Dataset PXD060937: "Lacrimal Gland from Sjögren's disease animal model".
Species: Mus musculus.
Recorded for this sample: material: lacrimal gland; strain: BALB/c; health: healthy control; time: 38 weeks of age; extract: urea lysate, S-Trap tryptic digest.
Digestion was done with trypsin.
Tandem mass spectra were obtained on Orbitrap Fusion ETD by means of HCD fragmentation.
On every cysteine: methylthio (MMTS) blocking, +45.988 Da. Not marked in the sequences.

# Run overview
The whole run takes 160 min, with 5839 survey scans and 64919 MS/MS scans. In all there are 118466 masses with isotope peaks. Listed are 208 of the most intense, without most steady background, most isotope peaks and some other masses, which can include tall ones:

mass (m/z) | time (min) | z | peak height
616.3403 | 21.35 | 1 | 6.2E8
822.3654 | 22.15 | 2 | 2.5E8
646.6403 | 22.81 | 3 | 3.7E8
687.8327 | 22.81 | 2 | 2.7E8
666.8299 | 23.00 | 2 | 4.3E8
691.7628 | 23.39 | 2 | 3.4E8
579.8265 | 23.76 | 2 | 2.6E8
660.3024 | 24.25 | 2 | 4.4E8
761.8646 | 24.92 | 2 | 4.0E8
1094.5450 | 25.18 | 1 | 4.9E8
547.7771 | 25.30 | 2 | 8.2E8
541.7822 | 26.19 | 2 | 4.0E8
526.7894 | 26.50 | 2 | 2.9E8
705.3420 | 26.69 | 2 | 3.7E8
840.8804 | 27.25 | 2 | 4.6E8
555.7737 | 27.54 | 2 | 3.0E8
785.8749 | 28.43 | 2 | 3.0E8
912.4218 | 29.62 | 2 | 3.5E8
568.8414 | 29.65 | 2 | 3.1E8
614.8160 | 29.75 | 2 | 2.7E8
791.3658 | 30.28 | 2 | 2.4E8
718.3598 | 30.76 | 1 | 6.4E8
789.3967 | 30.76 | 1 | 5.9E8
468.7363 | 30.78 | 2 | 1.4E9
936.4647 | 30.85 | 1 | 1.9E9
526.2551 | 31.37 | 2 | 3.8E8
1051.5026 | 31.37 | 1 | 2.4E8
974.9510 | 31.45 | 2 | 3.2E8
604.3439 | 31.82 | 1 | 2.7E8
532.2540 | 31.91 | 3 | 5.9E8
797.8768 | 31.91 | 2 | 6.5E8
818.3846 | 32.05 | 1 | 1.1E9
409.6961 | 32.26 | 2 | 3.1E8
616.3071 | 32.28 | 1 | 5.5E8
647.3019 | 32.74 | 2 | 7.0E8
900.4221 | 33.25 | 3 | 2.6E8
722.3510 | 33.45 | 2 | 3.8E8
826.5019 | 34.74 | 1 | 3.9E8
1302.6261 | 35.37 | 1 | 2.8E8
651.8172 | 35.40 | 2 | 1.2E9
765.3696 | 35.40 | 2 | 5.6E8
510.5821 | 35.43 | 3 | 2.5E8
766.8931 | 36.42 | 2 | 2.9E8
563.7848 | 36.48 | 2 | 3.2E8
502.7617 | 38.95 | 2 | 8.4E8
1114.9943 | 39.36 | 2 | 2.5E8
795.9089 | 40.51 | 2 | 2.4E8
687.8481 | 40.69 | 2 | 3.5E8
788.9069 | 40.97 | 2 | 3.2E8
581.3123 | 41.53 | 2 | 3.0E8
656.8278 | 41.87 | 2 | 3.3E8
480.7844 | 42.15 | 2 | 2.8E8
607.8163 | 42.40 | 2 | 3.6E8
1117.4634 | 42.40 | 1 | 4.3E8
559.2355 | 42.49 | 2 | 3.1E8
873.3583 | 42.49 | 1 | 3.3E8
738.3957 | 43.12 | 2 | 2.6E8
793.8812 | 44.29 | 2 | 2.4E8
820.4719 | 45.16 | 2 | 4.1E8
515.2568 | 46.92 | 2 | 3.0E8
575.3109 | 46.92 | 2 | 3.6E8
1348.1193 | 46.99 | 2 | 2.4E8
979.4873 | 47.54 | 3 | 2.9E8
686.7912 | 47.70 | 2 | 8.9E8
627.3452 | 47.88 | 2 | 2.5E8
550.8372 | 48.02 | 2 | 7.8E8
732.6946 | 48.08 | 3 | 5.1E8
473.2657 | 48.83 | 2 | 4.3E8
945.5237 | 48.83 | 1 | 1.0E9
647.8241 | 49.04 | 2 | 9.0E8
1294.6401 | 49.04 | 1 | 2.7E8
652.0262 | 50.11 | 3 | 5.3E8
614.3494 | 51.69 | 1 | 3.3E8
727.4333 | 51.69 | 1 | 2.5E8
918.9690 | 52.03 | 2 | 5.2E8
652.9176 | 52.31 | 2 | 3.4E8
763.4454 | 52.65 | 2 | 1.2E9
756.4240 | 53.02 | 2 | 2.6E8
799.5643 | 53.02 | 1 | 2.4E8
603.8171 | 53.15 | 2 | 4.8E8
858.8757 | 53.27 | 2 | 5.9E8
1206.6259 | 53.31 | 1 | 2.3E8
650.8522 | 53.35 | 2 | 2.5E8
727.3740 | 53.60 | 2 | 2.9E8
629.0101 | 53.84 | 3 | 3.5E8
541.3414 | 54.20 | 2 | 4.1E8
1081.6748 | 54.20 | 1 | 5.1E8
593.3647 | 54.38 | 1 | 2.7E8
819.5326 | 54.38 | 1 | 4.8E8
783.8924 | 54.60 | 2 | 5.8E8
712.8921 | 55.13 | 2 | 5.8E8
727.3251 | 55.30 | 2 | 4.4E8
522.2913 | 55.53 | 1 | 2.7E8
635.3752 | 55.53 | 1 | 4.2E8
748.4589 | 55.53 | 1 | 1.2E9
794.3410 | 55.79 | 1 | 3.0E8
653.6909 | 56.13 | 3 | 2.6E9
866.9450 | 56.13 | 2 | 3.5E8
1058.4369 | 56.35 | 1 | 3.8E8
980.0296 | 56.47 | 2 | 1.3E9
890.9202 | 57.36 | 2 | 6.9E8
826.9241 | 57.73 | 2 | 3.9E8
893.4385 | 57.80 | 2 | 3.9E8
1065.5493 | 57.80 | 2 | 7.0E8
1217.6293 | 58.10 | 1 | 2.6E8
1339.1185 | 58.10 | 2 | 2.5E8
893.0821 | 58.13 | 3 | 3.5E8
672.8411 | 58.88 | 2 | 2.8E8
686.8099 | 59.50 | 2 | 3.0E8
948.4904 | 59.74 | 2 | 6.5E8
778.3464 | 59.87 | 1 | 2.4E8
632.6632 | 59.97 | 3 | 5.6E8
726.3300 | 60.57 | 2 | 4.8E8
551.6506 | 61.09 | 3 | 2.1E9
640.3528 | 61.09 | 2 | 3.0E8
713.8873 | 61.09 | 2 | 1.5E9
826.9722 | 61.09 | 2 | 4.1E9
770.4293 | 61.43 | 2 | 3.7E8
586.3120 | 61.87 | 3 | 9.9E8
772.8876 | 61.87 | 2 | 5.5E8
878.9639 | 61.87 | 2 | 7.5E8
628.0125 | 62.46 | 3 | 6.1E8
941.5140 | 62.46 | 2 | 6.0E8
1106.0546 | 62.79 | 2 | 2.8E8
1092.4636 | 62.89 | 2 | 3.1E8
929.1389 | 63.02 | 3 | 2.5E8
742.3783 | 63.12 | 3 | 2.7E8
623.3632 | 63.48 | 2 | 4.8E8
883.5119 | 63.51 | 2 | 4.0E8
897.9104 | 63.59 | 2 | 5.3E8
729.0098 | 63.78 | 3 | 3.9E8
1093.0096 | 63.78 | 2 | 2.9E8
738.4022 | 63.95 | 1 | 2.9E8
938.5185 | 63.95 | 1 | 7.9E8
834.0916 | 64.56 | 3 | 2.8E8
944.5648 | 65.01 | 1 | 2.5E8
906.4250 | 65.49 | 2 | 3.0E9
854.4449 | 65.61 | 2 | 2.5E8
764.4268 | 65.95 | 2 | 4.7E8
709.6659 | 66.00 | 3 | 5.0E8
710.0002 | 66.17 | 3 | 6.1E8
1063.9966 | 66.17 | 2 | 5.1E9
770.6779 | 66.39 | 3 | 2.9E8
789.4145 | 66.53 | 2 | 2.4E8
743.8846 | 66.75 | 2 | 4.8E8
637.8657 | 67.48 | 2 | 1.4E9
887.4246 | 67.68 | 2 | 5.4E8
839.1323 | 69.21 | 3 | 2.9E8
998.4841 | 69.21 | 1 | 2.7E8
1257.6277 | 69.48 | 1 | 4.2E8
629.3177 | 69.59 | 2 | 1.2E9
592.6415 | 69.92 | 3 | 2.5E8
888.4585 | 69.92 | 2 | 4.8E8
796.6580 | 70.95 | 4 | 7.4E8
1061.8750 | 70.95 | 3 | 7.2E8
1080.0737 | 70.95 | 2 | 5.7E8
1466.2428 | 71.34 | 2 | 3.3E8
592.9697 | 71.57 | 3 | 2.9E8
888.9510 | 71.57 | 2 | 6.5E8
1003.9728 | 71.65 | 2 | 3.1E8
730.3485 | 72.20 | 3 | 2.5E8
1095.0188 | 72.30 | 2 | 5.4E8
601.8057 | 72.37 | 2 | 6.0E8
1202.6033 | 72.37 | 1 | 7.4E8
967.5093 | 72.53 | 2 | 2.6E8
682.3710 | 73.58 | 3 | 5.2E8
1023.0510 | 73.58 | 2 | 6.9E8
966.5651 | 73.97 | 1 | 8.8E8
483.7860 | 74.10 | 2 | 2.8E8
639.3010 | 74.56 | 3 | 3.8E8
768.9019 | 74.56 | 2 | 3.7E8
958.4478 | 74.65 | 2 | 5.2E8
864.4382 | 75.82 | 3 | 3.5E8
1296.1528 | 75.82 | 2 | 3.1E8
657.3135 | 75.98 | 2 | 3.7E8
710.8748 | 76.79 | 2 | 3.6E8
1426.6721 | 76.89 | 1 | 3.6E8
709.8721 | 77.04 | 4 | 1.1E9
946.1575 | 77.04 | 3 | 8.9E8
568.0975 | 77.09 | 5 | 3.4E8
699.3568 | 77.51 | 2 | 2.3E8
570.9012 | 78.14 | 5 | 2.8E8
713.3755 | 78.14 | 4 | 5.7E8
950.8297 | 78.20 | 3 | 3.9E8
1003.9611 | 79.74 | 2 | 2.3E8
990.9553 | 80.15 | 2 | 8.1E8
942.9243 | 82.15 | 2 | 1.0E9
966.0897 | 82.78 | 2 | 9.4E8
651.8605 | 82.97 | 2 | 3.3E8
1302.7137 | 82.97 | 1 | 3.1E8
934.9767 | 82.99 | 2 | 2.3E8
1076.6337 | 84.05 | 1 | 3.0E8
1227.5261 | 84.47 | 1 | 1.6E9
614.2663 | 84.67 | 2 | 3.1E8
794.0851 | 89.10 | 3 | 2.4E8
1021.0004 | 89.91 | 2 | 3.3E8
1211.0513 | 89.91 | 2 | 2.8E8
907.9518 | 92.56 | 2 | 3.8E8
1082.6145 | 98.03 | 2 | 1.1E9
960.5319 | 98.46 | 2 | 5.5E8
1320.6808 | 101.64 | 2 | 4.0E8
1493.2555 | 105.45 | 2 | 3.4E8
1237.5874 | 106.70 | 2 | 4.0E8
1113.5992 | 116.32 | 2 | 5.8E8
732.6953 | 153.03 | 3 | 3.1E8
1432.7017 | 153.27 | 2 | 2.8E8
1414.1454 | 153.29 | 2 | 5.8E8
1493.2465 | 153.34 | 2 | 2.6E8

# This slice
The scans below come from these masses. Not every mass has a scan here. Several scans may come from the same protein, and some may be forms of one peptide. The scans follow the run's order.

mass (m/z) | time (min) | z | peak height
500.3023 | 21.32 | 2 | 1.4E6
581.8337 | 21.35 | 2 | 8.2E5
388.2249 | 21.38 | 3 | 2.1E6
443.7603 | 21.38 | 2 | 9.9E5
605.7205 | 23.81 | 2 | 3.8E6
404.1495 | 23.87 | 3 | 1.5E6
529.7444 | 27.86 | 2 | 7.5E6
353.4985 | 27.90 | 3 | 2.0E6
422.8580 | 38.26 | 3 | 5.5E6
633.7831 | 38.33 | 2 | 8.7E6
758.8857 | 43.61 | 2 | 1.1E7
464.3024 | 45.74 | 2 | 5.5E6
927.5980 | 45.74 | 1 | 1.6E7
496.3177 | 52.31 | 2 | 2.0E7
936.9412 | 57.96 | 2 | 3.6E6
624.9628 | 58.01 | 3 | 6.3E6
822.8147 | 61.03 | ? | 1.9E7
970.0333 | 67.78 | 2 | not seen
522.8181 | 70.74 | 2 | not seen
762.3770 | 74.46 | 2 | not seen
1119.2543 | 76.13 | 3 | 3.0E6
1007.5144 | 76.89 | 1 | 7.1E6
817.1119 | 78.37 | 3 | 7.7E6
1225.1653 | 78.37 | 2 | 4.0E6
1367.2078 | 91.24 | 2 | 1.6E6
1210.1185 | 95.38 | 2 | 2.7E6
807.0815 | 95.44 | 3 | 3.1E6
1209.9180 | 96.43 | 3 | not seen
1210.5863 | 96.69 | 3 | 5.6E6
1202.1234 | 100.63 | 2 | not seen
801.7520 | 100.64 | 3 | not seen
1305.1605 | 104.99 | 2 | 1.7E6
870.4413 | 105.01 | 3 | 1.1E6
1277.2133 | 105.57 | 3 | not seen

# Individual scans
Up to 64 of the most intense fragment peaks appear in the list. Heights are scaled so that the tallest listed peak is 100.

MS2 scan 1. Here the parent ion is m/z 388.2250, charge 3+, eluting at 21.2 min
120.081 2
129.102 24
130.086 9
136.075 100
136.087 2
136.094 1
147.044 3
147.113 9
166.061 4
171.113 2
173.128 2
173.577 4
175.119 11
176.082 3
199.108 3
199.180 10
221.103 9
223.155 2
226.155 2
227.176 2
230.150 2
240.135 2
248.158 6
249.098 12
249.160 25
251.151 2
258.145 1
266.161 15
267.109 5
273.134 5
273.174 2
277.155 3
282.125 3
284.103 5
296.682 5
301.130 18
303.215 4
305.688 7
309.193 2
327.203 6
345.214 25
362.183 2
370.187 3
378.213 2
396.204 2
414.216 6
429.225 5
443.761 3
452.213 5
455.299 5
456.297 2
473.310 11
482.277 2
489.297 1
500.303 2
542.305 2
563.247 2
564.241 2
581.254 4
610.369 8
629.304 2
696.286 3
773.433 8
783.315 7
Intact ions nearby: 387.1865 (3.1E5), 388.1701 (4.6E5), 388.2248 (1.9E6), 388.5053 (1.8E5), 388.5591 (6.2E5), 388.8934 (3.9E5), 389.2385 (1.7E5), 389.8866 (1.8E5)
Peak labels:
y1 +K	147.113
y2 +T	248.158
y3 +P	345.214
y4 +K	473.310
y5 +H	610.369
y5 2+	305.688
y6 +Y	773.433
y7 2+ +L	443.761
y8 2+ +L	500.303
b2 +YL	277.155
y1-H2O	129.102
y1-NH3	130.086
y2-H2O	230.150
y3-H2O	327.203
y4-H2O	455.299
y5-H2O 2+	296.682
y6-H2O 2+	378.213
a2	249.160
PT-CO internal	171.113
PT internal	199.108
LL-CO internal	199.180
KP internal	226.155
LL internal	227.176
HK internal	266.161
YH-CO internal	273.134
YH internal	301.130
LYH internal	414.216
YHK internal	429.225
imm. Y	136.075
Assignment: YLLYHKPTK
Assignment confidence: almost certain

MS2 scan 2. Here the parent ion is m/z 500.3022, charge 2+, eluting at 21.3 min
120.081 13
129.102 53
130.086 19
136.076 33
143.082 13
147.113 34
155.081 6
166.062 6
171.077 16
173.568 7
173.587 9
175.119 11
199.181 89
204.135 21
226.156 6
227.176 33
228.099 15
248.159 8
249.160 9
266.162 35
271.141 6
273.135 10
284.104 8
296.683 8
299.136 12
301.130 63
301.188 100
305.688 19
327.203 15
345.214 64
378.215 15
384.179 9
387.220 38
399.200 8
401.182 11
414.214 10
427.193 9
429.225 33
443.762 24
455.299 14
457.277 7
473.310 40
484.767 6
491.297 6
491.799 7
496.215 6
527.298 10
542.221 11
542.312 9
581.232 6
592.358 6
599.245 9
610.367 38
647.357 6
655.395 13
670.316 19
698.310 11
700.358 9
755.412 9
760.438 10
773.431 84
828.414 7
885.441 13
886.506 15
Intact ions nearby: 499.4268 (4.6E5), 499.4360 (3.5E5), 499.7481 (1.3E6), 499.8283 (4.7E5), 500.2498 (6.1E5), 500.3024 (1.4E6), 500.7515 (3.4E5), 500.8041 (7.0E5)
Against scan 1, this peptide measures about 163.06 Da lighter. The peaks in common include scan 1's y1, y2, y3, y4, y5, y5 2+, y6 and y7 2+.
Peak labels:
y1 +K	147.113
y2 +T	248.159
y3 +P	345.214
y4 +K	473.310
y5 +H	610.367
y5 2+	305.688
y6 +Y	773.431
y6 2+	387.220
y7 2+ +L	443.762
b2 +LL	227.176
b4 +YH	527.298
b5 +K	655.395
y1-H2O	129.102
y1-NH3	130.086
y3-H2O	327.203
y4-H2O	455.299
y5-H2O	592.358
y5-H2O 2+	296.683
y6-H2O 2+	378.215
a2	199.181
p-H2O 2+	491.297
KP internal	226.156
HK internal	266.162
YH-CO internal	273.135
YH internal	301.130
LYH internal	414.214
YHK internal	429.225
LYHK internal	542.312
imm. Y	136.076
p-H2O 2+ isotope	491.799
Assignment: LLYHKPTK
Assignment confidence: almost certain

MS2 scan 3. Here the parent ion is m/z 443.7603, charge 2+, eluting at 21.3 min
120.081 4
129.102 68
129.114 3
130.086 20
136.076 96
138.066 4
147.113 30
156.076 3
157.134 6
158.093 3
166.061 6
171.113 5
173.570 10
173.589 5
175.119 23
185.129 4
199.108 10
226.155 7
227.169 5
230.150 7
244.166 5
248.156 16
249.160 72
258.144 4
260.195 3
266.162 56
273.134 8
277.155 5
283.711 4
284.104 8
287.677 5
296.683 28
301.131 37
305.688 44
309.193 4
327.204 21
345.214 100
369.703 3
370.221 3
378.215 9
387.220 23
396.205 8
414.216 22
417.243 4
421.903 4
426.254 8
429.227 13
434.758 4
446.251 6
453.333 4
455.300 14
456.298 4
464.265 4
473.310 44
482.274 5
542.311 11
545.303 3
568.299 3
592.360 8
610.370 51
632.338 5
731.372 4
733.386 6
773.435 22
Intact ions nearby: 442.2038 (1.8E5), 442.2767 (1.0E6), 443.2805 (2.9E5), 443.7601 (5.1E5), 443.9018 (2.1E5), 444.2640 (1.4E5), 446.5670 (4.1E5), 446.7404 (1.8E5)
Compared with scan 2, the neutral mass is about 113.08 Da lighter. Recurring here: scan 2's y1, y3, y4, y5, y5 2+, y6 and y6 2+. Moved by the same mass: that scan's b4 to 414.216 (b3 here), b5 to 542.311 (b4 here).
Peak labels:
y1 +K	147.113
y3 +PT	345.214
y4 +K	473.310
y5 +H	610.370
y5 2+	305.688
y6 +Y	773.435
y6 2+	387.220
b2 +LY	277.155
b3 +H	414.216
b4 +K	542.311
y1-H2O	129.102
y1-NH3	130.086
y2-H2O	230.150
y3-H2O	327.204
y4-H2O	455.300
y5-H2O	592.360
y5-H2O 2+	296.683
y6-H2O 2+	378.215
b3-H2O	396.205
a2	249.160
p-H2O 2+	434.758
PT-CO internal	171.113
PT internal	199.108
KP internal	226.155
HK internal	266.162
YH-CO internal	273.134
YH internal	301.131
YHK internal	429.227
HKPT internal	464.265
imm. Y	136.076
Assignment: LYHKPTK
Assignment confidence: almost certain

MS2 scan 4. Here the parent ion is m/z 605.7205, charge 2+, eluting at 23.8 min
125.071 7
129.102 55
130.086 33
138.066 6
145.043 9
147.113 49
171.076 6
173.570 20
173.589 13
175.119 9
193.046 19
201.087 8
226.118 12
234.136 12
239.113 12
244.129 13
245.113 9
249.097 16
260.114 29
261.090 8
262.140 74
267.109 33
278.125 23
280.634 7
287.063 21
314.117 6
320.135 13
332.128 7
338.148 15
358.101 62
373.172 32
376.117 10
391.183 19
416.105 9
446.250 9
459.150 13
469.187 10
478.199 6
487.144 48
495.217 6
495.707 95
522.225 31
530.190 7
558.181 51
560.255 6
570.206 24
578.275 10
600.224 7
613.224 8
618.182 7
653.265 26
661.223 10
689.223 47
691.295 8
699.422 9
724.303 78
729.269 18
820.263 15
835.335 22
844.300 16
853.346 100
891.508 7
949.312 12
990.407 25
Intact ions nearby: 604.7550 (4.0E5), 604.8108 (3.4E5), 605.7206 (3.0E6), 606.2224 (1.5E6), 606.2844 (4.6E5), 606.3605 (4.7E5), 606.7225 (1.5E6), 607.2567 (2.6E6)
Peak labels:
y1 +K	147.113
y2 +D	262.140
y3 +E	391.183
y4 +M	522.225
y5 +M	653.265
y6 +A	724.303
y7 +E	853.346
y8 +H	990.407
y8 2+	495.707
y9 2+ +C	570.206
b3 +ACH	358.101
b4 +E	487.144
b5 +A	558.181
b6 +M	689.223
b7 +M	820.263
b8 +E	949.312
y1-H2O	129.102
y1-NH3	130.086
y2-H2O	244.129
y2-NH3	245.113
y3-H2O	373.172
y7-H2O	835.335
a2	193.046
a4	459.150
a5	530.190
a6	661.223
EA internal	201.087
HE-CO internal	239.113
HE-H2O internal	249.097
ME internal	261.090
HE internal	267.109
CH internal	287.063
EAM-H2O internal	314.117
HEA-H2O internal	320.135
EAM internal	332.128
HEA internal	338.148
MED internal	376.117
CHE internal	416.105
HEAM internal	469.187
Assignment: ACHEAMMEDK
Assignment confidence: almost certain

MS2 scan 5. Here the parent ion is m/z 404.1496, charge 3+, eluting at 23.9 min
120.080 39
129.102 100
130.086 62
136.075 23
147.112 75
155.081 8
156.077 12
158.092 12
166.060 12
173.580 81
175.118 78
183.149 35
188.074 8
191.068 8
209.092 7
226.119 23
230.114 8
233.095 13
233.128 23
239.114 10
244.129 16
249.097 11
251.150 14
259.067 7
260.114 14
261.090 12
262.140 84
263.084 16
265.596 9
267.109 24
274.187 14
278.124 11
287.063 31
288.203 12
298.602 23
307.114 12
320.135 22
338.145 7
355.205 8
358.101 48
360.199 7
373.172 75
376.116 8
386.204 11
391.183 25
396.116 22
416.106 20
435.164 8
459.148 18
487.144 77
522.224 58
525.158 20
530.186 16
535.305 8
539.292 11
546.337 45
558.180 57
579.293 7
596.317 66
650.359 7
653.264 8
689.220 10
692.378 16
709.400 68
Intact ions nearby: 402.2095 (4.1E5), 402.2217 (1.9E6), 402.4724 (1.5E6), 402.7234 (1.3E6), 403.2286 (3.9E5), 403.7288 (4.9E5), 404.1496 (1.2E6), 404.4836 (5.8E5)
Same neutral mass as scan 4, at another charge and at about the same time. Shared peaks include scan 4's b4, b5, b6, y1, y2, y3, y4 and y5.
Peak labels:
y1 +K	147.112
y2 +D	262.140
y3 +E	391.183
y4 +M	522.224
y5 +M	653.264
b3 +ACH	358.101
b4 +E	487.144
b5 +A	558.180
b6 +M	689.220
y1-H2O	129.102
y1-NH3	130.086
y2-H2O	244.129
y3-H2O	373.172
a4	459.148
a5	530.186
HEA-H2O internal	320.135
HEA internal	338.145
MED internal	376.116
CHE internal	416.106
Assignment: ACHEAMMEDK
Assignment confidence: almost certain

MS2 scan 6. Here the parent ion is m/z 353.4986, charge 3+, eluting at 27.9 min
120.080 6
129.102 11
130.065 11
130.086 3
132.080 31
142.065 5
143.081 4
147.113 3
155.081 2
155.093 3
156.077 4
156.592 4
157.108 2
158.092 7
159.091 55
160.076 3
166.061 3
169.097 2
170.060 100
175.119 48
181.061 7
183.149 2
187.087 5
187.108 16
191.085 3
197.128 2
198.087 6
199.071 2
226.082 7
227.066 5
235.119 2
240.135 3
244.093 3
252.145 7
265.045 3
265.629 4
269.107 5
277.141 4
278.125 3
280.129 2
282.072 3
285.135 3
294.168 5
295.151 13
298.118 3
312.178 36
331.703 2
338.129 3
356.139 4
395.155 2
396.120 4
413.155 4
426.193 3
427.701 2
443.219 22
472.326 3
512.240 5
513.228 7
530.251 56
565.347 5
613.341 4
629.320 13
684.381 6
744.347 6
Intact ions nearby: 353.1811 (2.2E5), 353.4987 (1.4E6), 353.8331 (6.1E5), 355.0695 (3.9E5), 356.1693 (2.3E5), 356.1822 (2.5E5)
Peak labels:
y1 +R	175.119
y2 +H	312.178
y2 2+	156.592
y3 +M	443.219
y4 +S	530.251
y4 2+	265.629
y5 +V	629.320
y6 +D	744.347
y1-H2O	157.108
y1-NH3	158.092
y2-H2O	294.168
y2-NH3	295.151
y3-NH3	426.193
y4-H2O	512.240
y4-NH3	513.228
y7-H2O 2+	427.701
b2-NH3	298.118
VS-H2O internal	169.097
VS internal	187.108
QD internal	244.093
MH internal	269.107
SMH-H2O internal	338.129
SMH internal	356.139
imm. W	159.091
Assignment: WQDVSMHR
Assignment confidence: almost certain

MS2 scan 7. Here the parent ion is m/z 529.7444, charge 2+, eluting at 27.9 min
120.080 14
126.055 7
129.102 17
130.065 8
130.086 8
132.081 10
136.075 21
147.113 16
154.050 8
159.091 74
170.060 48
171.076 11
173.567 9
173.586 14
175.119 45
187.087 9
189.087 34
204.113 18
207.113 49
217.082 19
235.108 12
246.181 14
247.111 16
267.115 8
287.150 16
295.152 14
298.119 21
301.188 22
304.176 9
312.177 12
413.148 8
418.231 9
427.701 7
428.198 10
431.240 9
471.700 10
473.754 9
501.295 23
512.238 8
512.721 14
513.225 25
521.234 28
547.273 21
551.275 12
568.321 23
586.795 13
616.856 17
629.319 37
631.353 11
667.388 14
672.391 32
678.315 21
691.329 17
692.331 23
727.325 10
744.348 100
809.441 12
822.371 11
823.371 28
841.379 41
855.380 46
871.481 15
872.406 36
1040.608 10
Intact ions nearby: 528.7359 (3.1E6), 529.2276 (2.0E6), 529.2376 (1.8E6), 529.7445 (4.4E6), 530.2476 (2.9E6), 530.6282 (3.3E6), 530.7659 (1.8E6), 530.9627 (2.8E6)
Same neutral mass as scan 6, in a different charge state and at about the same time. Recurring here: scan 6's y1, y2, y5 and y6.
Peak labels:
y1 +R	175.119
y2 +H	312.177
y5 +VSM	629.319
y6 +D	744.348
y7 +Q	872.406
y2-NH3	295.152
y4-H2O	512.238
y4-NH3	513.225
y6-NH3	727.325
y7-NH3	855.380
y7-H2O 2+	427.701
y7-NH3 2+	428.198
b2-NH3	298.119
b3-NH3	413.148
a2	287.150
p-NH3 2+	521.234
imm. W	159.091
Assignment: WQDVSMHR
Assignment confidence: almost certain

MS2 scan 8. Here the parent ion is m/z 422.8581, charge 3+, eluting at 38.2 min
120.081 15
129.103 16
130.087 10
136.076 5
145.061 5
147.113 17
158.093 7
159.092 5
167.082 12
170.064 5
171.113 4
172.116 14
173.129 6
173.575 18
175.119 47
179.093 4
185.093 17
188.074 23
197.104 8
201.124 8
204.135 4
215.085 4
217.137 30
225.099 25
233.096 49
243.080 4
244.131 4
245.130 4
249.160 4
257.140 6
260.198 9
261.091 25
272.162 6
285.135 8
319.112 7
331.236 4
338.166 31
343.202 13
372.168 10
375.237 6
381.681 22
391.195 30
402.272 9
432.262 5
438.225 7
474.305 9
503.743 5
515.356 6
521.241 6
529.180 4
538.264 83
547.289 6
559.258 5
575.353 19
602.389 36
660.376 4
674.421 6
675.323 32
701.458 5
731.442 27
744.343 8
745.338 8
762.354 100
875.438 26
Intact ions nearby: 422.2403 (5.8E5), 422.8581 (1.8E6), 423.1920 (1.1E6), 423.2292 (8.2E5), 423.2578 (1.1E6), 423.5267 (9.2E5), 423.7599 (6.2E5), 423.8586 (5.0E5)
Peak labels:
y1 +R	175.119
y3 +SE	391.195
y4 +F	538.264
y5 +H	675.323
y5 2+	338.166
y6 +S	762.354
y6 2+	381.681
y7 +I	875.438
y7 2+	438.225
y8 2+ +M	503.743
b2 +ME	261.091
y1-NH3	158.093
y4-NH3	521.241
y6-H2O	744.343
y9-H2O 2+	559.258
b2-H2O	243.080
a2	233.096
IS-CO internal	173.129
SH-CO internal	197.104
IS internal	201.124
SH internal	225.099
HF-CO internal	257.140
HF internal	285.135
SHF internal	372.168
imm. F	120.081
Assignment: MEMISHFSER
Assignment confidence: almost certain

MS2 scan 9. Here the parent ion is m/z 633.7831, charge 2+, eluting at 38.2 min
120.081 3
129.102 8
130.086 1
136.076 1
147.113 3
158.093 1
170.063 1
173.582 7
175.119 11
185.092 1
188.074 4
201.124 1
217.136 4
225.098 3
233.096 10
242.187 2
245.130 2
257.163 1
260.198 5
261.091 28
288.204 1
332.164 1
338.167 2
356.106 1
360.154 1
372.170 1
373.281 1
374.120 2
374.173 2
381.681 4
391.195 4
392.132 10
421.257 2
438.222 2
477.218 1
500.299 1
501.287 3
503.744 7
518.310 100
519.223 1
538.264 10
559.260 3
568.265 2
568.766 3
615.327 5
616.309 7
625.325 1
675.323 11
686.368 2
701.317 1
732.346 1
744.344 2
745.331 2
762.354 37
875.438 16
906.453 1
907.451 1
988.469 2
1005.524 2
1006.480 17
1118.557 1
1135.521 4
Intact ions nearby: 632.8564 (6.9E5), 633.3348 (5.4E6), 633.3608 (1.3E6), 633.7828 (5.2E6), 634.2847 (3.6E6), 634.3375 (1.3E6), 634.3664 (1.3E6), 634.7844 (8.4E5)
The same neutral mass as scan 8, in a different charge state and at about the same time. The peaks in common include that scan's y4, y5, y5 2+, y6, y6 2+, y7, y7 2+ and y8 2+.
Peak labels:
y1 +R	175.119
y3 +SE	391.195
y4 +F	538.264
y5 +H	675.323
y5 2+	338.167
y6 +S	762.354
y6 2+	381.681
y7 +I	875.438
y7 2+	438.222
y8 +M	1006.480
y8 2+	503.744
y9 +E	1135.521
y9 2+	568.265
b2 +ME	261.091
b3 +M	392.132
y1-NH3	158.093
y6-H2O	744.344
y6-NH3	745.331
y8-H2O	988.469
y9-H2O 2+	559.260
b3-H2O	374.120
a2	233.096
IS internal	201.124
MI-CO internal	217.136
SH internal	225.098
MI internal	245.130
MIS internal	332.164
SHF internal	372.170
EMI internal	374.173
imm. F	120.081
Assignment: MEMISHFSER
Assignment confidence: almost certain

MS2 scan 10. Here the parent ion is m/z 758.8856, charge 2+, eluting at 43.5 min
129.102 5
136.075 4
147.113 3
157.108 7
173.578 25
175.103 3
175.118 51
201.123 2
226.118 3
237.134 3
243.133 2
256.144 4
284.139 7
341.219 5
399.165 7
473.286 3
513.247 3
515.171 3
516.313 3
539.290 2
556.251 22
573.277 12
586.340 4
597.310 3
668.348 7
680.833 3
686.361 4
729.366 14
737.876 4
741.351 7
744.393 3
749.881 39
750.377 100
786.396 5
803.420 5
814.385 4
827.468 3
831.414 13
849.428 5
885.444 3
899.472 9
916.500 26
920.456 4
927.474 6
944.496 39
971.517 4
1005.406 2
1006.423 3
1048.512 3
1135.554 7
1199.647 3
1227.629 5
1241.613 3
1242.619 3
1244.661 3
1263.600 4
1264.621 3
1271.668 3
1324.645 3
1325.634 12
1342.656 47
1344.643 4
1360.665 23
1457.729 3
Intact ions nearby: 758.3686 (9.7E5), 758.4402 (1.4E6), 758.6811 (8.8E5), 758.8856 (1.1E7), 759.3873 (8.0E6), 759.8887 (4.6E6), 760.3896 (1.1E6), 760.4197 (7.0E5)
Peak labels:
y1 +R	175.118
y4 +PWD	573.277
y5 +I	686.361
y6 +Y	849.428
y7 +A	920.456
y8 +Q	1048.512
y9 +S	1135.554
y10 +Q	1263.600
y11 +P	1360.665
y11 2+	680.833
b5	597.310
b6 +A	668.348
b7 +Y	831.414
b8 +I	944.496
b10 +PW	1227.629
b11 +D	1342.656
y1-H2O	157.108
y4-NH3	556.251
b2-NH3	237.134
b7-NH3	814.385
b8-NH3	927.474
b11-H2O	1324.645
b11-NH3	1325.634
a7	803.420
a8	916.500
p-H2O 2+	749.881
p-NH3 2+	750.377
PQ internal	226.118
PW-CO internal	256.144
PW internal	284.139
PWD internal	399.165
imm. Y	136.075
Assignment: RPQSQAYIPWDR
Assignment confidence: almost certain

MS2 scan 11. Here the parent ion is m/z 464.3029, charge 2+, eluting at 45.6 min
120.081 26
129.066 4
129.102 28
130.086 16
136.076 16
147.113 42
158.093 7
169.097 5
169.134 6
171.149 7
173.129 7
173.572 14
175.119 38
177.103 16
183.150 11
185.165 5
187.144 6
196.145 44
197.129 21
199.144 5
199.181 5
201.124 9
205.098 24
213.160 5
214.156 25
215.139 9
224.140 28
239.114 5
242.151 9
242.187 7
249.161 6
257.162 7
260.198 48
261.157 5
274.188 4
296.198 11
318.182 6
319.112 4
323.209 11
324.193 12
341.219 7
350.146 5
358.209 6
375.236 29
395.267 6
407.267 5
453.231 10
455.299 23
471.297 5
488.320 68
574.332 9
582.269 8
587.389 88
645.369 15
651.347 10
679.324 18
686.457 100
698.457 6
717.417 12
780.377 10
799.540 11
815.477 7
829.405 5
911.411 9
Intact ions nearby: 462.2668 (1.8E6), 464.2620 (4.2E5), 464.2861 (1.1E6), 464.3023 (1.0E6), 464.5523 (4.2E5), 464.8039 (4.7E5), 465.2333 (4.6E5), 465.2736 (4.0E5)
Peak labels:
y1 +R	175.119
y2 +V	274.188
y3 +T	375.236
y4 +L	488.320
y5 +V	587.389
y6 +V	686.457
y7 +L	799.540
b2 +QL	242.151
b3 +V	341.219
y1-NH3	158.093
y2-NH3	257.162
y3-NH3	358.209
y4-NH3	471.297
b2-H2O	224.140
b3-H2O	323.209
b3-NH3	324.193
a2	214.156
p-H2O 2+	455.299
VV-CO internal	171.149
TV-CO internal	173.129
LV-CO internal	185.165
LT-CO internal	187.144
LT-H2O internal	197.129
VV internal	199.144
TV internal	201.124
LV internal	213.160
LT internal	215.139
Assignment: QLVVLTVR
Assignment confidence: almost certain

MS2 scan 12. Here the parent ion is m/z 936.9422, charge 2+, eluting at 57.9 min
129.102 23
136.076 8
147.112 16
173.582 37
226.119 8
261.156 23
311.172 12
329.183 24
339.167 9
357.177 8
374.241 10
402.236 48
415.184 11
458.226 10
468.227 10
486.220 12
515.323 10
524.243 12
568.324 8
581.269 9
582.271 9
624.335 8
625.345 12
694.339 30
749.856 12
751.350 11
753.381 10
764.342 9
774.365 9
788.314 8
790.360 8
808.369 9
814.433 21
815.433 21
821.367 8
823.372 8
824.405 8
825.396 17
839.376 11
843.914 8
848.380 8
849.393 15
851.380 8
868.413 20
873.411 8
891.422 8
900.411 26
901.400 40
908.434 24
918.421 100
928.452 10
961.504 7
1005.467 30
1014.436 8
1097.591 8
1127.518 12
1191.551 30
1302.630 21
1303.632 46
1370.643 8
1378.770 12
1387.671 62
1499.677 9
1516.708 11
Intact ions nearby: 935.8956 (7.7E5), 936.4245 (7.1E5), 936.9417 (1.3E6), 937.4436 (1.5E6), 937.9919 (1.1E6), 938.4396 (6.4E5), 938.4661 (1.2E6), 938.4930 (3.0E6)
Peak labels:
y1 +K	147.112
y2 +N	261.156
y3 +L	374.241
y5 +SY	624.335
y6 +E	753.381
y9 +WHD	1191.551
y11 +PV	1387.671
y11 2+	694.339
y12 +E	1516.708
y14 2+ +GI	843.914
b4	357.177
b5 +E	486.220
b8 +PVW	868.413
b9 +H	1005.467
y1-H2O	129.102
y11-NH3	1370.643
y12-NH3	1499.677
y12-H2O 2+	749.856
b4-H2O	339.167
b8-NH3	851.380
a4	329.183
a5	458.226
N(+0.98)GIE internal	415.184
PVWHDE internal	764.342
imm. Y	136.076
Assignment: AN(+0.98)GIEPVWHDESYLNK
Assignment confidence: almost certain

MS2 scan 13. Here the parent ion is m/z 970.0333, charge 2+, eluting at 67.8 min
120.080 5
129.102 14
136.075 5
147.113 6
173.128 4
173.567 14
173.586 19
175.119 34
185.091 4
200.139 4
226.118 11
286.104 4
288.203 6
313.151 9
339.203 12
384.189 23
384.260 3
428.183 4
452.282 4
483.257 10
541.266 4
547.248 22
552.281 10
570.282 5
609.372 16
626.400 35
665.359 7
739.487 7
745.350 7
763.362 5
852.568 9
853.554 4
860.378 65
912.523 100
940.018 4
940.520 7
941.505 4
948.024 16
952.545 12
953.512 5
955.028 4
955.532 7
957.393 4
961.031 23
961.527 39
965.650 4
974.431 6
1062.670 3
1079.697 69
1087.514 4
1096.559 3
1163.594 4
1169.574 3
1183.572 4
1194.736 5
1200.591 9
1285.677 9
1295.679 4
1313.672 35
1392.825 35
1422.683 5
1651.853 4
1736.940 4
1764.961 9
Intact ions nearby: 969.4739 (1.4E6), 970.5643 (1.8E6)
Peak labels:
y1 +R	175.119
y2 +I	288.203
y5 +PQL	626.400
y6 +I	739.487
y7 +L	852.568
y8 +I	965.650
y9 +N	1079.697
y10 +D	1194.736
y12 +PT	1392.825
y16 2+	912.523
b5	547.248
b7 +PT	745.350
b8 +D	860.378
b9 +N	974.431
b10 +I	1087.514
b11 +L	1200.591
b12 +I	1313.672
b15 +PQL	1651.853
b16 +I	1764.961
y3-NH3	384.260
y5-NH3	609.372
y9-NH3	1062.670
b3-H2O	286.104
b9-NH3	957.393
b11-NH3	1183.572
a12	1285.677
p-H2O 2+	961.031
p-NH3 2+	961.527
PQ internal	226.118
IPQ internal	339.203
PTDNI internal	541.266
Assignment: DSTSRPTDNILIPQLIR
Assignment confidence: almost certain

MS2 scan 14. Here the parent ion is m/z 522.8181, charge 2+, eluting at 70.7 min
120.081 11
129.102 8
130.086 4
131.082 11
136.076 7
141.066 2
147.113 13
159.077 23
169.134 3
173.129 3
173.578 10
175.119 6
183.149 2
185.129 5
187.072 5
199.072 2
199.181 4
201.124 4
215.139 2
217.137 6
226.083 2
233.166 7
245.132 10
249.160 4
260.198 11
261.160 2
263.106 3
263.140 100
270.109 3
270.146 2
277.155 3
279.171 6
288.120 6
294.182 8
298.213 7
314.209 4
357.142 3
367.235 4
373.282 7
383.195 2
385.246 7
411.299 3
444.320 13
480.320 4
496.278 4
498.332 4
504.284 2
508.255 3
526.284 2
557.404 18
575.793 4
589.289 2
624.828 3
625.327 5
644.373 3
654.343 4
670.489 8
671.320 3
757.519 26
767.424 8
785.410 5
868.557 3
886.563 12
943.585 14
Peak labels:
y1 +K	147.113
y2 +L	260.198
y3 +L	373.282
y4 +A	444.320
y5 +L	557.404
y6 +I	670.489
y7 +S	757.519
y8 +E	886.563
y9 +G	943.585
b2 +TG	159.077
b3 +E	288.120
y1-H2O	129.102
y1-NH3	130.086
y8-H2O	868.557
b2-H2O	141.066
b3-H2O	270.109
b4-H2O	357.142
b7-H2O	654.343
a2	131.082
ILA internal	298.213
SIL internal	314.209
SILA internal	385.246
ILAL internal	411.299
Assignment: TGESILALLK
Assignment confidence: almost certain

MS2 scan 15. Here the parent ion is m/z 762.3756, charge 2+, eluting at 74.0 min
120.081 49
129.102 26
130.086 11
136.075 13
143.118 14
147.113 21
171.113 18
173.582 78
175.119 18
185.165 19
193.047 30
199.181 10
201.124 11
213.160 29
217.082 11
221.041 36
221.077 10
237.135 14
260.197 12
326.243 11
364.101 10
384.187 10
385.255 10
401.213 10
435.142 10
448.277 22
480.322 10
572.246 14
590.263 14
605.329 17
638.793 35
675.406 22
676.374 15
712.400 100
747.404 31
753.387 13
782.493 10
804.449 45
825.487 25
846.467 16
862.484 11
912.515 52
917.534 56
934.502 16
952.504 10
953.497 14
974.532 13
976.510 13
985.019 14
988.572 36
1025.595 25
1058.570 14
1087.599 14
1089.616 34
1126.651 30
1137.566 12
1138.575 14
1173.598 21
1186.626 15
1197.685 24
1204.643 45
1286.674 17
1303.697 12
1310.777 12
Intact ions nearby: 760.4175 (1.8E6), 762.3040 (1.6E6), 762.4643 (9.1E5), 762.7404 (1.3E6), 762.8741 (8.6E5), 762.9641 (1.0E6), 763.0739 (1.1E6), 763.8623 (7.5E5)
Peak labels:
y1 +K	147.113
y2 +L	260.197
y4 +ST	448.277
y6 +NL	675.406
y7 +E	804.449
y8 +L	917.534
y9 +A	988.572
y10 +T	1089.616
y11 +D	1204.643
y12 +V	1303.697
b2 +AC	221.041
b4 +VD	435.142
y1-H2O	129.102
y1-NH3	130.086
y11-H2O	1186.626
y12-NH3	1286.674
a2	193.047
CVD internal	364.101
Assignment: ACVDTALENLSTLK
Assignment confidence: almost certain

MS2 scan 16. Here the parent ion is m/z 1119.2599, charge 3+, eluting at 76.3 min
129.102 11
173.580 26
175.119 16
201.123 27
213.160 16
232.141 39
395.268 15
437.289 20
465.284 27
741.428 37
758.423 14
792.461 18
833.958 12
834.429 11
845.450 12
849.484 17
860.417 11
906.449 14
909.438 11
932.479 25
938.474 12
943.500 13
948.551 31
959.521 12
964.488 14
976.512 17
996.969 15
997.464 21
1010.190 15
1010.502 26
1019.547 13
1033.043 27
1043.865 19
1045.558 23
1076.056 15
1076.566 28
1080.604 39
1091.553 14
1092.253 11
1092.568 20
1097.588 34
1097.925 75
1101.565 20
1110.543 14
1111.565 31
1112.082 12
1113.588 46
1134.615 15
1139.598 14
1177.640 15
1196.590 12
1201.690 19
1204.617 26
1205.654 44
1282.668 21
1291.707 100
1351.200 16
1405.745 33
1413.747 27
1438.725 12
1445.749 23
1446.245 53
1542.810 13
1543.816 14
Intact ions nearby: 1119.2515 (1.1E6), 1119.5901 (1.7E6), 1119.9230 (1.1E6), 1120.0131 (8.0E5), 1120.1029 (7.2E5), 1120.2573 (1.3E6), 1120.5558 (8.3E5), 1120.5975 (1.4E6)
Peak labels:
y1 +R	175.119
y2 +G	232.141
y7	741.428
y10 +PEI	1080.604
y12 +PN	1291.707
y13 +N	1405.745
y14 +H	1542.810
y15 2+ +F	845.450
y19 2+	1076.056
y21 2+ +WA	1204.617
y23 2+ +GV	1282.668
y24 2+ +H	1351.200
b2 +VL	213.160
b7	792.461
b8 +G	849.484
b9 +V	948.551
b15 2+	833.958
b18 2+ +FHN	1033.043
b4-H2O	395.268
p-NH3 3+	1113.588
LS internal	201.123
y19 2+ isotope	1076.566
y14 isotope	1543.816
Assignment: VLLSLEHGVWAPNLHFHNPNPEIPALLDGR
Assignment confidence: almost certain

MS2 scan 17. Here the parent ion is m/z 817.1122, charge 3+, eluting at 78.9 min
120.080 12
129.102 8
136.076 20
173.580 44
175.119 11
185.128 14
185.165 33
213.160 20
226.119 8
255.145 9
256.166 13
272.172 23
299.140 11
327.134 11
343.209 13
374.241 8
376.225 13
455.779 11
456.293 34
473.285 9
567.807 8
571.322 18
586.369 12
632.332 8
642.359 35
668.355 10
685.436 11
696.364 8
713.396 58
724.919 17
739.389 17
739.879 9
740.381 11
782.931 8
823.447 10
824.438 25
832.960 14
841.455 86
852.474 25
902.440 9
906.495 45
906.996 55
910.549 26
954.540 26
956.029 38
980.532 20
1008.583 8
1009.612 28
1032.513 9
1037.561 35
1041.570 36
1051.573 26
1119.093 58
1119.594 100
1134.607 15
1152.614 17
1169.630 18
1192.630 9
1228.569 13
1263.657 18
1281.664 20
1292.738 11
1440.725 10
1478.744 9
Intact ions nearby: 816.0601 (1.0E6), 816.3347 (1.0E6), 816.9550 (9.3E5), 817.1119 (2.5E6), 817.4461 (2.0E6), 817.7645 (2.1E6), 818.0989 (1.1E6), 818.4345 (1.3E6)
Peak labels:
y1 +R	175.119
y5	473.285
y6 +I	586.369
y7 +V	685.436
y9 +PQ	910.549
y9 2+	455.779
y10 +V	1009.612
y13 +PAD	1292.738
y14 2+ +R	724.919
y16 2+ +TD	832.960
y17 2+ +F	906.495
y18 2+ +V	956.029
y19 2+ +Y	1037.561
y20 2+ +Y	1119.093
b2 +VI	213.160
b3 +Y	376.225
b12	1440.725
a2	185.165
imm. F	120.080
imm. Y	136.076
y17 2+ isotope	906.996
y20 2+ isotope	1119.594
Assignment: VIYYVFTDRPADVPQVILGAGR
Assignment confidence: almost certain
Likely also present: LGNVFHAIQATEQSIQAADLAPR (3+), giving y2 272.172, y3 343.209, y4 456.293, y5 571.322, y6 642.359, b6 668.355, y7 713.396, b7 739.389, y8 841.455, b8 852.474, y9 954.540, b9 980.532, y10 1041.570, b10 1051.573, b11 1152.614, y11 1169.630, b12 1281.664

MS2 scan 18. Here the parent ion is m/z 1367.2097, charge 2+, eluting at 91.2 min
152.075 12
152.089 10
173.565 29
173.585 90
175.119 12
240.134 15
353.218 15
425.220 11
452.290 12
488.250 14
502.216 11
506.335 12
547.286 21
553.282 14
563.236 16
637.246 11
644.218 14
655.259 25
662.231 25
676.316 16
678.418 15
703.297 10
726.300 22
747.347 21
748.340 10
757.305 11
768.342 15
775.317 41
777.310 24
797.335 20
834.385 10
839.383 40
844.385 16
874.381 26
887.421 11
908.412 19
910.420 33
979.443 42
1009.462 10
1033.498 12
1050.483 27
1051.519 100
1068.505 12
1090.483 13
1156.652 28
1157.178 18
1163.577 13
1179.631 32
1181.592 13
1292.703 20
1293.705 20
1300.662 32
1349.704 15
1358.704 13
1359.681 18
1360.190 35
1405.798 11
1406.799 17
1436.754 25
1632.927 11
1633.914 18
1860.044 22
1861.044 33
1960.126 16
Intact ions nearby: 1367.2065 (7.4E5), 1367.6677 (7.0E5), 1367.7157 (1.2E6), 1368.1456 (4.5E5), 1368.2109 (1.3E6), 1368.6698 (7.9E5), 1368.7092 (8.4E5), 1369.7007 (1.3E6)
Peak labels:
y3 +FMK	425.220
y4 +Q	553.282
y9	1051.519
y10 +K	1179.631
y11 +L	1292.703
y12 +L	1405.798
y14 +NL	1632.927
y17 +GGI	1860.044
b7	662.231
b8 +L	775.317
b9 +V	874.381
y9-H2O	1033.498
b7-H2O	644.218
b8-H2O	757.305
p-NH3 2+	1358.704
PAA internal	240.134
PAAL internal	353.218
PAALV internal	452.290
y11 isotope	1293.705
y12 isotope	1406.799
y17 isotope	1861.044
Assignment: SGECPAALVGGINLLLKPNTSVQFMK
Assignment confidence: highly likely

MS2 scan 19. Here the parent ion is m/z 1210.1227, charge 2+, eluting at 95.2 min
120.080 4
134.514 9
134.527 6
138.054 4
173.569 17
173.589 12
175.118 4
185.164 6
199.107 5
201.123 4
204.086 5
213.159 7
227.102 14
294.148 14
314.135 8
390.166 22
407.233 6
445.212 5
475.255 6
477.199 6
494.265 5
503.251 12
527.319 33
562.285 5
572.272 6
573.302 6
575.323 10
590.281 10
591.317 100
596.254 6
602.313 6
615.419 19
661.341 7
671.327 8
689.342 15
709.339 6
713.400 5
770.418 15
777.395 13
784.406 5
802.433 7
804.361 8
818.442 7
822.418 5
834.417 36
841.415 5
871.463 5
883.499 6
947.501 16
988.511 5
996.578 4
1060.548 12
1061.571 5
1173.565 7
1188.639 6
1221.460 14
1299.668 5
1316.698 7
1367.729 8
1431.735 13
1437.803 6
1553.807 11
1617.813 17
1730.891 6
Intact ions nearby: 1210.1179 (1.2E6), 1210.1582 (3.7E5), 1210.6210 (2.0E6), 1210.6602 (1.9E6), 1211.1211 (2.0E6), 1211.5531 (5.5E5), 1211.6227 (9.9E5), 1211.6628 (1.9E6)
Peak labels:
y2 +M(+15.99)K	294.148
y3 +I	407.233
y4 +S	494.265
y5 +P	591.317
y6 +W	777.395
y7 +G	834.417
y8 +L	947.501
y10 +QL	1188.639
y11 +Q	1316.698
y12 +D	1431.735
y13 +W	1617.813
y14 +L	1730.891
b2 +VL	213.159
b6	689.342
b7 +L	802.433
b8 +W	988.511
y5-CH4SO	527.319
y5-H2O	573.302
y6-CH4SO	713.400
y7-CH4SO	770.418
y8-CH4SO	883.499
y11-NH3	1299.668
y12-CH4SO	1367.729
y13-CH4SO	1553.807
a2	185.164
PE-CO internal	199.107
LS internal	201.123
PE internal	227.102
SPE internal	314.135
PEY internal	390.166
PSIM(+15.99) internal	445.212
SPEY internal	477.199
PEYL internal	503.251
PEYLWD internal	804.361
Assignment: VLSPEYLWDQQLLGWPSIM(+15.99)K
Assignment confidence: almost certain

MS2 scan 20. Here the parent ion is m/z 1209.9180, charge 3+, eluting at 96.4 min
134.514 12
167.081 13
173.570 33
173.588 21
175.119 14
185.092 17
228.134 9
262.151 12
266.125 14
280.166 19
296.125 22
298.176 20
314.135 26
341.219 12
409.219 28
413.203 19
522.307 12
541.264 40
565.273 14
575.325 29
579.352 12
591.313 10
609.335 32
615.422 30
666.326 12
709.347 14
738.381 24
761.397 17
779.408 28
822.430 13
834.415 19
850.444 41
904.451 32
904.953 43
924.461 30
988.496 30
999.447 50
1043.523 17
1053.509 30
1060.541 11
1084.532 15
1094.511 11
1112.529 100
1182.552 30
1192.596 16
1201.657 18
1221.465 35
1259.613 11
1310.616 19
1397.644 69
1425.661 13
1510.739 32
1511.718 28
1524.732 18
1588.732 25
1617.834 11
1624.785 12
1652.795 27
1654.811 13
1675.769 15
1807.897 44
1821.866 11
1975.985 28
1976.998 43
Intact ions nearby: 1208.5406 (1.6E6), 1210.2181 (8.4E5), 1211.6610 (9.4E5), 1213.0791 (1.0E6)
Peak labels:
y1 +R	175.119
y2 +S	262.151
y3 +F	409.219
y4 +L	522.307
y5 +S	609.335
y6 +E	738.381
y7 +W	924.461
y8 +E	1053.509
y9 +E	1182.552
y10 +Q	1310.616
y11 +S	1397.644
y12 +L	1510.739
y15 +PSL	1807.897
y15 2+	904.451
y17 +PA	1975.985
y17 2+	988.496
b3 +GHA	266.125
b6 +LGE	565.273
b7 +T	666.326
b8 +L	779.408
b9 +A	850.444
b10 +C	999.447
b11 +L	1112.529
b14 +PSE	1425.661
b15 +V	1524.732
b16 +Q	1652.795
y18-H2O 2+	1043.523
b8-H2O	761.397
b11-H2O	1094.511
a11	1084.532
a16	1624.785
PS-H2O internal	167.081
PS internal	185.092
VQ internal	228.134
LPS-H2O internal	280.166
PSE-H2O internal	296.125
LPS internal	298.176
PSE internal	314.135
PSEV internal	413.203
PSEVQ internal	541.264
PAPSLL internal	579.352
y15 2+ isotope	904.953
y17 isotope	1976.998
Assignment: GHALGETLACLPSEVQPAPSLLSQEEWESLFSR
Assignment confidence: almost certain

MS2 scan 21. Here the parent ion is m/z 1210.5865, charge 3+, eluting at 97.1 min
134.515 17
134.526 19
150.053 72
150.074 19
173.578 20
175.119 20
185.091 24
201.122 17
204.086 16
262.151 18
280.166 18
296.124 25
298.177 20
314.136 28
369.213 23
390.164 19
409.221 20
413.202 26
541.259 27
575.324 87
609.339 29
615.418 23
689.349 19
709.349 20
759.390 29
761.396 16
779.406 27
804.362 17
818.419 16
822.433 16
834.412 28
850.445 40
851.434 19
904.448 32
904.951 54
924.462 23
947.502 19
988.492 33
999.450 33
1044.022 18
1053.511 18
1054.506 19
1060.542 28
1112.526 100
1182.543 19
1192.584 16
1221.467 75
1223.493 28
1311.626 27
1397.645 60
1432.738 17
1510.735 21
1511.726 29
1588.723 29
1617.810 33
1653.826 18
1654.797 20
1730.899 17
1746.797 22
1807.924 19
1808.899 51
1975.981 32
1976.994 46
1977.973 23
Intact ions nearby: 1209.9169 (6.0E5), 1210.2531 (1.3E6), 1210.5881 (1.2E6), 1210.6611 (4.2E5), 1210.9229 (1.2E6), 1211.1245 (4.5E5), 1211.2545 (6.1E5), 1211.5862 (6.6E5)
Peak labels:
y1 +R	175.119
y2 +S	262.151
y3 +F	409.221
y5 +SL	609.339
y7 +WE	924.462
y8 +E	1053.511
y9 +E	1182.543
y11 +SQ	1397.645
y12 +L	1510.735
y15 2+ +PSL	904.448
y17 +PA	1975.981
y17 2+	988.492
b8	779.406
b9 +A	850.445
b10 +C	999.450
b11 +L	1112.526
y18-NH3 2+	1044.022
b8-H2O	761.396
LPS-H2O internal	280.166
PSE-H2O internal	296.124
LPS internal	298.177
PSE internal	314.136
APSL internal	369.213
PSEV internal	413.202
PSEVQ internal	541.259
y15 2+ isotope	904.951
y8 isotope	1054.506
y12 isotope	1511.726
y17 isotope	1976.994
Assignment: GHALGETLACLPSEVQPAPSLLSQEEWESLFSR as its M+2 isotope
Assignment confidence: highly likely

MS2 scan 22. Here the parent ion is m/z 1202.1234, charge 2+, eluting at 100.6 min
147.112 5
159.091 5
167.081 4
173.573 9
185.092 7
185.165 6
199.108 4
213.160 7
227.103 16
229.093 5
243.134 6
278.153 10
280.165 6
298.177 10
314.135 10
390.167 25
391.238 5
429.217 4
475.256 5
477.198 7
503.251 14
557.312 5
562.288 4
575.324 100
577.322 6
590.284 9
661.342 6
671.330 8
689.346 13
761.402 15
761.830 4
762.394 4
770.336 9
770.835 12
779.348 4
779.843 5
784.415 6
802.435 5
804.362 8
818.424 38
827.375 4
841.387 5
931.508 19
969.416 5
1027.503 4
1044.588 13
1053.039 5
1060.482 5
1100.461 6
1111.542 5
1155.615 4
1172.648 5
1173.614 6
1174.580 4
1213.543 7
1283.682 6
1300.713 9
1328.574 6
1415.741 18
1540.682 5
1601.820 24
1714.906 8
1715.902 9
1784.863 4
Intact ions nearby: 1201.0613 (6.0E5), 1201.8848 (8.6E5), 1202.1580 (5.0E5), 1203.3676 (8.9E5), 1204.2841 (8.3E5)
Compared with scan 19, the neutral mass is about 16.00 Da lighter. Recurring here: that scan's b2, b6 and b7. Shifted by that mass: scan 19's y2 to 278.153, y3 to 391.238, y5 to 575.324, y6 to 761.402, y7 to 818.424.
Peak labels:
y1 +K	147.112
y2 +M	278.153
y3 +I	391.238
y5 +PS	575.324
y6 +W	761.402
y7 +G	818.424
y8 +L	931.508
y9 +L	1044.588
y10 +Q	1172.648
y11 +Q	1300.713
y12 +D	1415.741
y13 +W	1601.820
y14 +L	1714.906
b2 +VL	213.160
b6	689.346
b7 +L	802.435
y5-H2O	557.312
y10-NH3	1155.615
y11-NH3	1283.682
b7-H2O	784.415
a2	185.165
SP-H2O internal	167.081
SP internal	185.092
PE-CO internal	199.108
PE internal	227.103
LSP-H2O internal	280.165
LSP internal	298.177
SPE internal	314.135
PEY internal	390.167
PSIM internal	429.217
SPEY internal	477.198
PEYL internal	503.251
PEYLWD internal	804.362
imm. W	159.091
y14 isotope	1715.902
Assignment: VLSPEYLWDQQLLGWPSIMK
Assignment confidence: almost certain

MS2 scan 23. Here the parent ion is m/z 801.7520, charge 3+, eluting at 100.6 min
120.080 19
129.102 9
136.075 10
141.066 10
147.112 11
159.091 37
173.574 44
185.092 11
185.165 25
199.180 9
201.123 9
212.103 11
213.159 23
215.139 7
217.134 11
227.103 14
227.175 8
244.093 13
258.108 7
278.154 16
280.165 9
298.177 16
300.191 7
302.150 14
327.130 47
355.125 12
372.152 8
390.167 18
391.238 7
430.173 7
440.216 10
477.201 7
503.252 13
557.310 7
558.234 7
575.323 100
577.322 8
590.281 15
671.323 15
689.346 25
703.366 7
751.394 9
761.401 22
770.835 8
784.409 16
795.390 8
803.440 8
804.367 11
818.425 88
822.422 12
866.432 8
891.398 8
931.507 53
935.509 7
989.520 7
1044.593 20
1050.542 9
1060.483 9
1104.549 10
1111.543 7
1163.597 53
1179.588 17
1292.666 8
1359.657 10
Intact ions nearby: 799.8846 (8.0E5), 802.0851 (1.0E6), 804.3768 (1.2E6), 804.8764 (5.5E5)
Same neutral mass as scan 22, at another charge and at about the same time. Shared peaks include that scan's y1, y2, y3, y5, y6, y7, y8 and y9.
Peak labels:
y1 +K	147.112
y2 +M	278.154
y3 +I	391.238
y5 +PS	575.323
y6 +W	761.401
y7 +G	818.425
y8 +L	931.507
y9 +L	1044.593
b2 +VL	213.159
b3 +S	300.191
b6 +PEY	689.346
b11	1359.657
y1-H2O	129.102
y5-H2O	557.310
a2	185.165
SP internal	185.092
LL-CO internal	199.180
LS internal	201.123
PE internal	227.103
LL internal	227.175
DQ internal	244.093
LSP-H2O internal	280.165
LSP internal	298.177
DQQ internal	372.152
PEY internal	390.167
WDQ internal	430.173
SPEY internal	477.201
PEYL internal	503.252
WDQQ internal	558.234
imm. Y	136.075
imm. W	159.091
Assignment: VLSPEYLWDQQLLGWPSIMK
Assignment confidence: almost certain

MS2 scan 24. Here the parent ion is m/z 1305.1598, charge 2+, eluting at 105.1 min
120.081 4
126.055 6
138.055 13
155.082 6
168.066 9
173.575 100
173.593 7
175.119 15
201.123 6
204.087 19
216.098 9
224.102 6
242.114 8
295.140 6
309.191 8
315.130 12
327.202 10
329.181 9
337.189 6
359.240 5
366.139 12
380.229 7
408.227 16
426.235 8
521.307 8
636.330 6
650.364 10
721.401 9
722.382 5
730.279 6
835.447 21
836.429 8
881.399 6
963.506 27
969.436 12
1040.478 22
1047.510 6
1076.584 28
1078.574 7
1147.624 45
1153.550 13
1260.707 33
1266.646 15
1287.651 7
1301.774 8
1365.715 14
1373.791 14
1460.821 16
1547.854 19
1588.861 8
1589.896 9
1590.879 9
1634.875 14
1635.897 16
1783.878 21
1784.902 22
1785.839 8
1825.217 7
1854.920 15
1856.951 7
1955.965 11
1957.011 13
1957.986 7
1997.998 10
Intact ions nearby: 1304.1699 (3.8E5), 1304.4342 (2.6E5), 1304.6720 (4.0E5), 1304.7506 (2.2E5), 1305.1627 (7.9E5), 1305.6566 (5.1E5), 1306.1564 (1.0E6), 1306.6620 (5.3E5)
Peak labels:
y1 +R	175.119
y3 +AI	359.240
y5 +YQ	650.364
y6 +A	721.401
y7 +N	835.447
y8 +Q	963.506
y9 +L	1076.584
y10 +A	1147.624
y11 +L	1260.707
y12 +L	1373.791
y13 +S	1460.821
y14 +S	1547.854
y15 +S	1634.875
y16 +C	1783.878
y17 +A	1854.920
y18 +T	1955.965
b2 +GP	155.082
b3 +S	242.114
b5 +IA	426.235
b3-H2O	224.102
b4-H2O	337.189
b5-H2O	408.227
b6-H2O	521.307
b7-H2O	636.330
SI internal	201.123
Assignment: GPSIALDTACSSSLLALQNAYQAIR
Assignment confidence: almost certain

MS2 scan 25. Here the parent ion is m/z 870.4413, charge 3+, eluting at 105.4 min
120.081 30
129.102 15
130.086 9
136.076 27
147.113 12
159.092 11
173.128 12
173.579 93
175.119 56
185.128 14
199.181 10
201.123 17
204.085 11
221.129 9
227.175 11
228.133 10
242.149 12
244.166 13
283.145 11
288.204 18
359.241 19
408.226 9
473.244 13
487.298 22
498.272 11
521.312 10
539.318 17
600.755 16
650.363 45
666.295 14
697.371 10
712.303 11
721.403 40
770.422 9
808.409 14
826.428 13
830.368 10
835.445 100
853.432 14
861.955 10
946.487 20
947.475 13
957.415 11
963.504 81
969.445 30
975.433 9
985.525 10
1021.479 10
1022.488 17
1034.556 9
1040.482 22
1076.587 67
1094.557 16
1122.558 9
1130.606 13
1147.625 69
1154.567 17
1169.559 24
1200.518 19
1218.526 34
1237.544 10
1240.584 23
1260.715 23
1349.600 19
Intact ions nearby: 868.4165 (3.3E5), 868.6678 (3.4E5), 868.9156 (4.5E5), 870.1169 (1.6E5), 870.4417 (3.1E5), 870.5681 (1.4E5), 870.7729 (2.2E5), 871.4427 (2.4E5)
The same neutral mass as scan 24, in a different charge state and at about the same time. Shared peaks include scan 24's y3, y5, y6, y7, y8, y9, y10 and y11.
Peak labels:
y1 +R	175.119
y2 +I	288.204
y3 +A	359.241
y4 +Q	487.298
y5 +Y	650.363
y6 +A	721.403
y7 +N	835.445
y8 +Q	963.504
y9 +L	1076.587
y10 +A	1147.625
y11 +L	1260.715
b6	539.318
b9 +DTA	826.428
b10 +C	975.433
b14	1349.600
y8-NH3	946.487
y10-NH3	1130.606
b5-H2O	408.226
b6-H2O	521.312
b9-H2O	808.409
b10-H2O	957.415
b13-H2O	1218.526
SI-CO internal	173.128
IA internal	185.128
LL-CO internal	199.181
SI internal	201.123
LL internal	227.175
LQ internal	242.149
imm. Y	136.076
Assignment: GPSIALDTACSSSLLALQNAYQAIR
Assignment confidence: almost certain

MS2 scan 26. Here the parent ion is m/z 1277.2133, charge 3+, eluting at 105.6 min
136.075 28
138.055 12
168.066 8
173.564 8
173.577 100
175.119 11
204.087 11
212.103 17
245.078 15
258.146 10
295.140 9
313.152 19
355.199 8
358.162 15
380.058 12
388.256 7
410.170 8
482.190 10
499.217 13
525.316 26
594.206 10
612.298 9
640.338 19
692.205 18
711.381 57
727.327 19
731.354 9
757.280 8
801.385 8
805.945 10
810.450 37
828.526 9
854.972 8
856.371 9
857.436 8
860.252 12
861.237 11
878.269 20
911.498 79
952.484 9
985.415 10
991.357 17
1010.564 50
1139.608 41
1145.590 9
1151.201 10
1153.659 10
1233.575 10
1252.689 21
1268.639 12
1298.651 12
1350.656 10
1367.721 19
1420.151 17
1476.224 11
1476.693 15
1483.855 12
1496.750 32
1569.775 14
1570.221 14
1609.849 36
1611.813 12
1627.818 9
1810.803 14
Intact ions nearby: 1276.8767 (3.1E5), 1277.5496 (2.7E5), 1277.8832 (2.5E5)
Peak labels: nothing assigned
Assignment: unknown

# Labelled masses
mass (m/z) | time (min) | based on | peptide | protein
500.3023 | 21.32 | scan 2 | LLYHKPTK | Abo
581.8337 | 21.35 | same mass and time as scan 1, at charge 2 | YLLYHKPTK | Abo
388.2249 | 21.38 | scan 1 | YLLYHKPTK | Abo
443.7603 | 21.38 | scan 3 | LYHKPTK | Abo
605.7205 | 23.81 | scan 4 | ACHEAMMEDK | Abo
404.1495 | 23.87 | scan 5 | ACHEAMMEDK | Abo
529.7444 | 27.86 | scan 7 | WQDVSMHR | Abo
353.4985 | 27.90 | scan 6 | WQDVSMHR | Abo
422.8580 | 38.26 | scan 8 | MEMISHFSER | Abo
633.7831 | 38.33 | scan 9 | MEMISHFSER | Abo
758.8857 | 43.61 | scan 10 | RPQSQAYIPWDR | Abo
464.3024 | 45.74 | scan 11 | QLVVLTVR | Abo
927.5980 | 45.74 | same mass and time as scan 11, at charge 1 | QLVVLTVR | Abo
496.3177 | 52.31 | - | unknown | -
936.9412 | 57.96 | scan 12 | AN(+0.98)GIEPVWHDESYLNK | Abo
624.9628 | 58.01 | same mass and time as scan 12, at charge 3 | AN(+0.98)GIEPVWHDESYLNK | Abo
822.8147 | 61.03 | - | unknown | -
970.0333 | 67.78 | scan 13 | DSTSRPTDNILIPQLIR | Sec63
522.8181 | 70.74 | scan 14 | TGESILALLK | Alg3
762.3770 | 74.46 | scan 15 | ACVDTALENLSTLK | Fasn
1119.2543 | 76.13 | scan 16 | VLLSLEHGVWAPNLHFHNPNPEIPALLDGR | Fasn
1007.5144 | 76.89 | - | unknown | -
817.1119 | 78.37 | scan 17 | VIYYVFTDRPADVPQVILGAGR | Abo
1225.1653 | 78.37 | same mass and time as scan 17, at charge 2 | VIYYVFTDRPADVPQVILGAGR | Abo
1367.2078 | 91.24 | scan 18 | SGECPAALVGGINLLLKPNTSVQFMK | Fasn
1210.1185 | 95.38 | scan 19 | VLSPEYLWDQQLLGWPSIM(+15.99)K | Abo
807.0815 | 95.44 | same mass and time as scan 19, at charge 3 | VLSPEYLWDQQLLGWPSIM(+15.99)K | Abo
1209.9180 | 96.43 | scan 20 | GHALGETLACLPSEVQPAPSLLSQEEWESLFSR | Fasn
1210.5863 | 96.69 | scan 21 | GHALGETLACLPSEVQPAPSLLSQEEWESLFSR as its M+2 isotope | Fasn
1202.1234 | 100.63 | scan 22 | VLSPEYLWDQQLLGWPSIMK | Abo
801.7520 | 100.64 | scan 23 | VLSPEYLWDQQLLGWPSIMK | Abo
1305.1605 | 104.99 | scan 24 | GPSIALDTACSSSLLALQNAYQAIR | Fasn
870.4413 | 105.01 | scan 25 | GPSIALDTACSSSLLALQNAYQAIR | Fasn
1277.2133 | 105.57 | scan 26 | unknown | -

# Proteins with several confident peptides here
- Scans 1, 2, 3, 4, 5, 6, 7, 8, 9, 10, 11, 12, 17, 19, 22 and 23: 11 peptides of Histo-blood group ABO system transferase (Abo, P38649). These scans cover residues 126-155, 160-177, 228-239 and 262-316 of its 332 residues.
- Scans 15, 16, 18, 20, 21, 24 and 25: 5 peptides of Fatty acid synthase (Fasn, P19096). These scans cover residues 152-202, 344-373, 1221-1234 and 1345-1377 of its 2504 residues.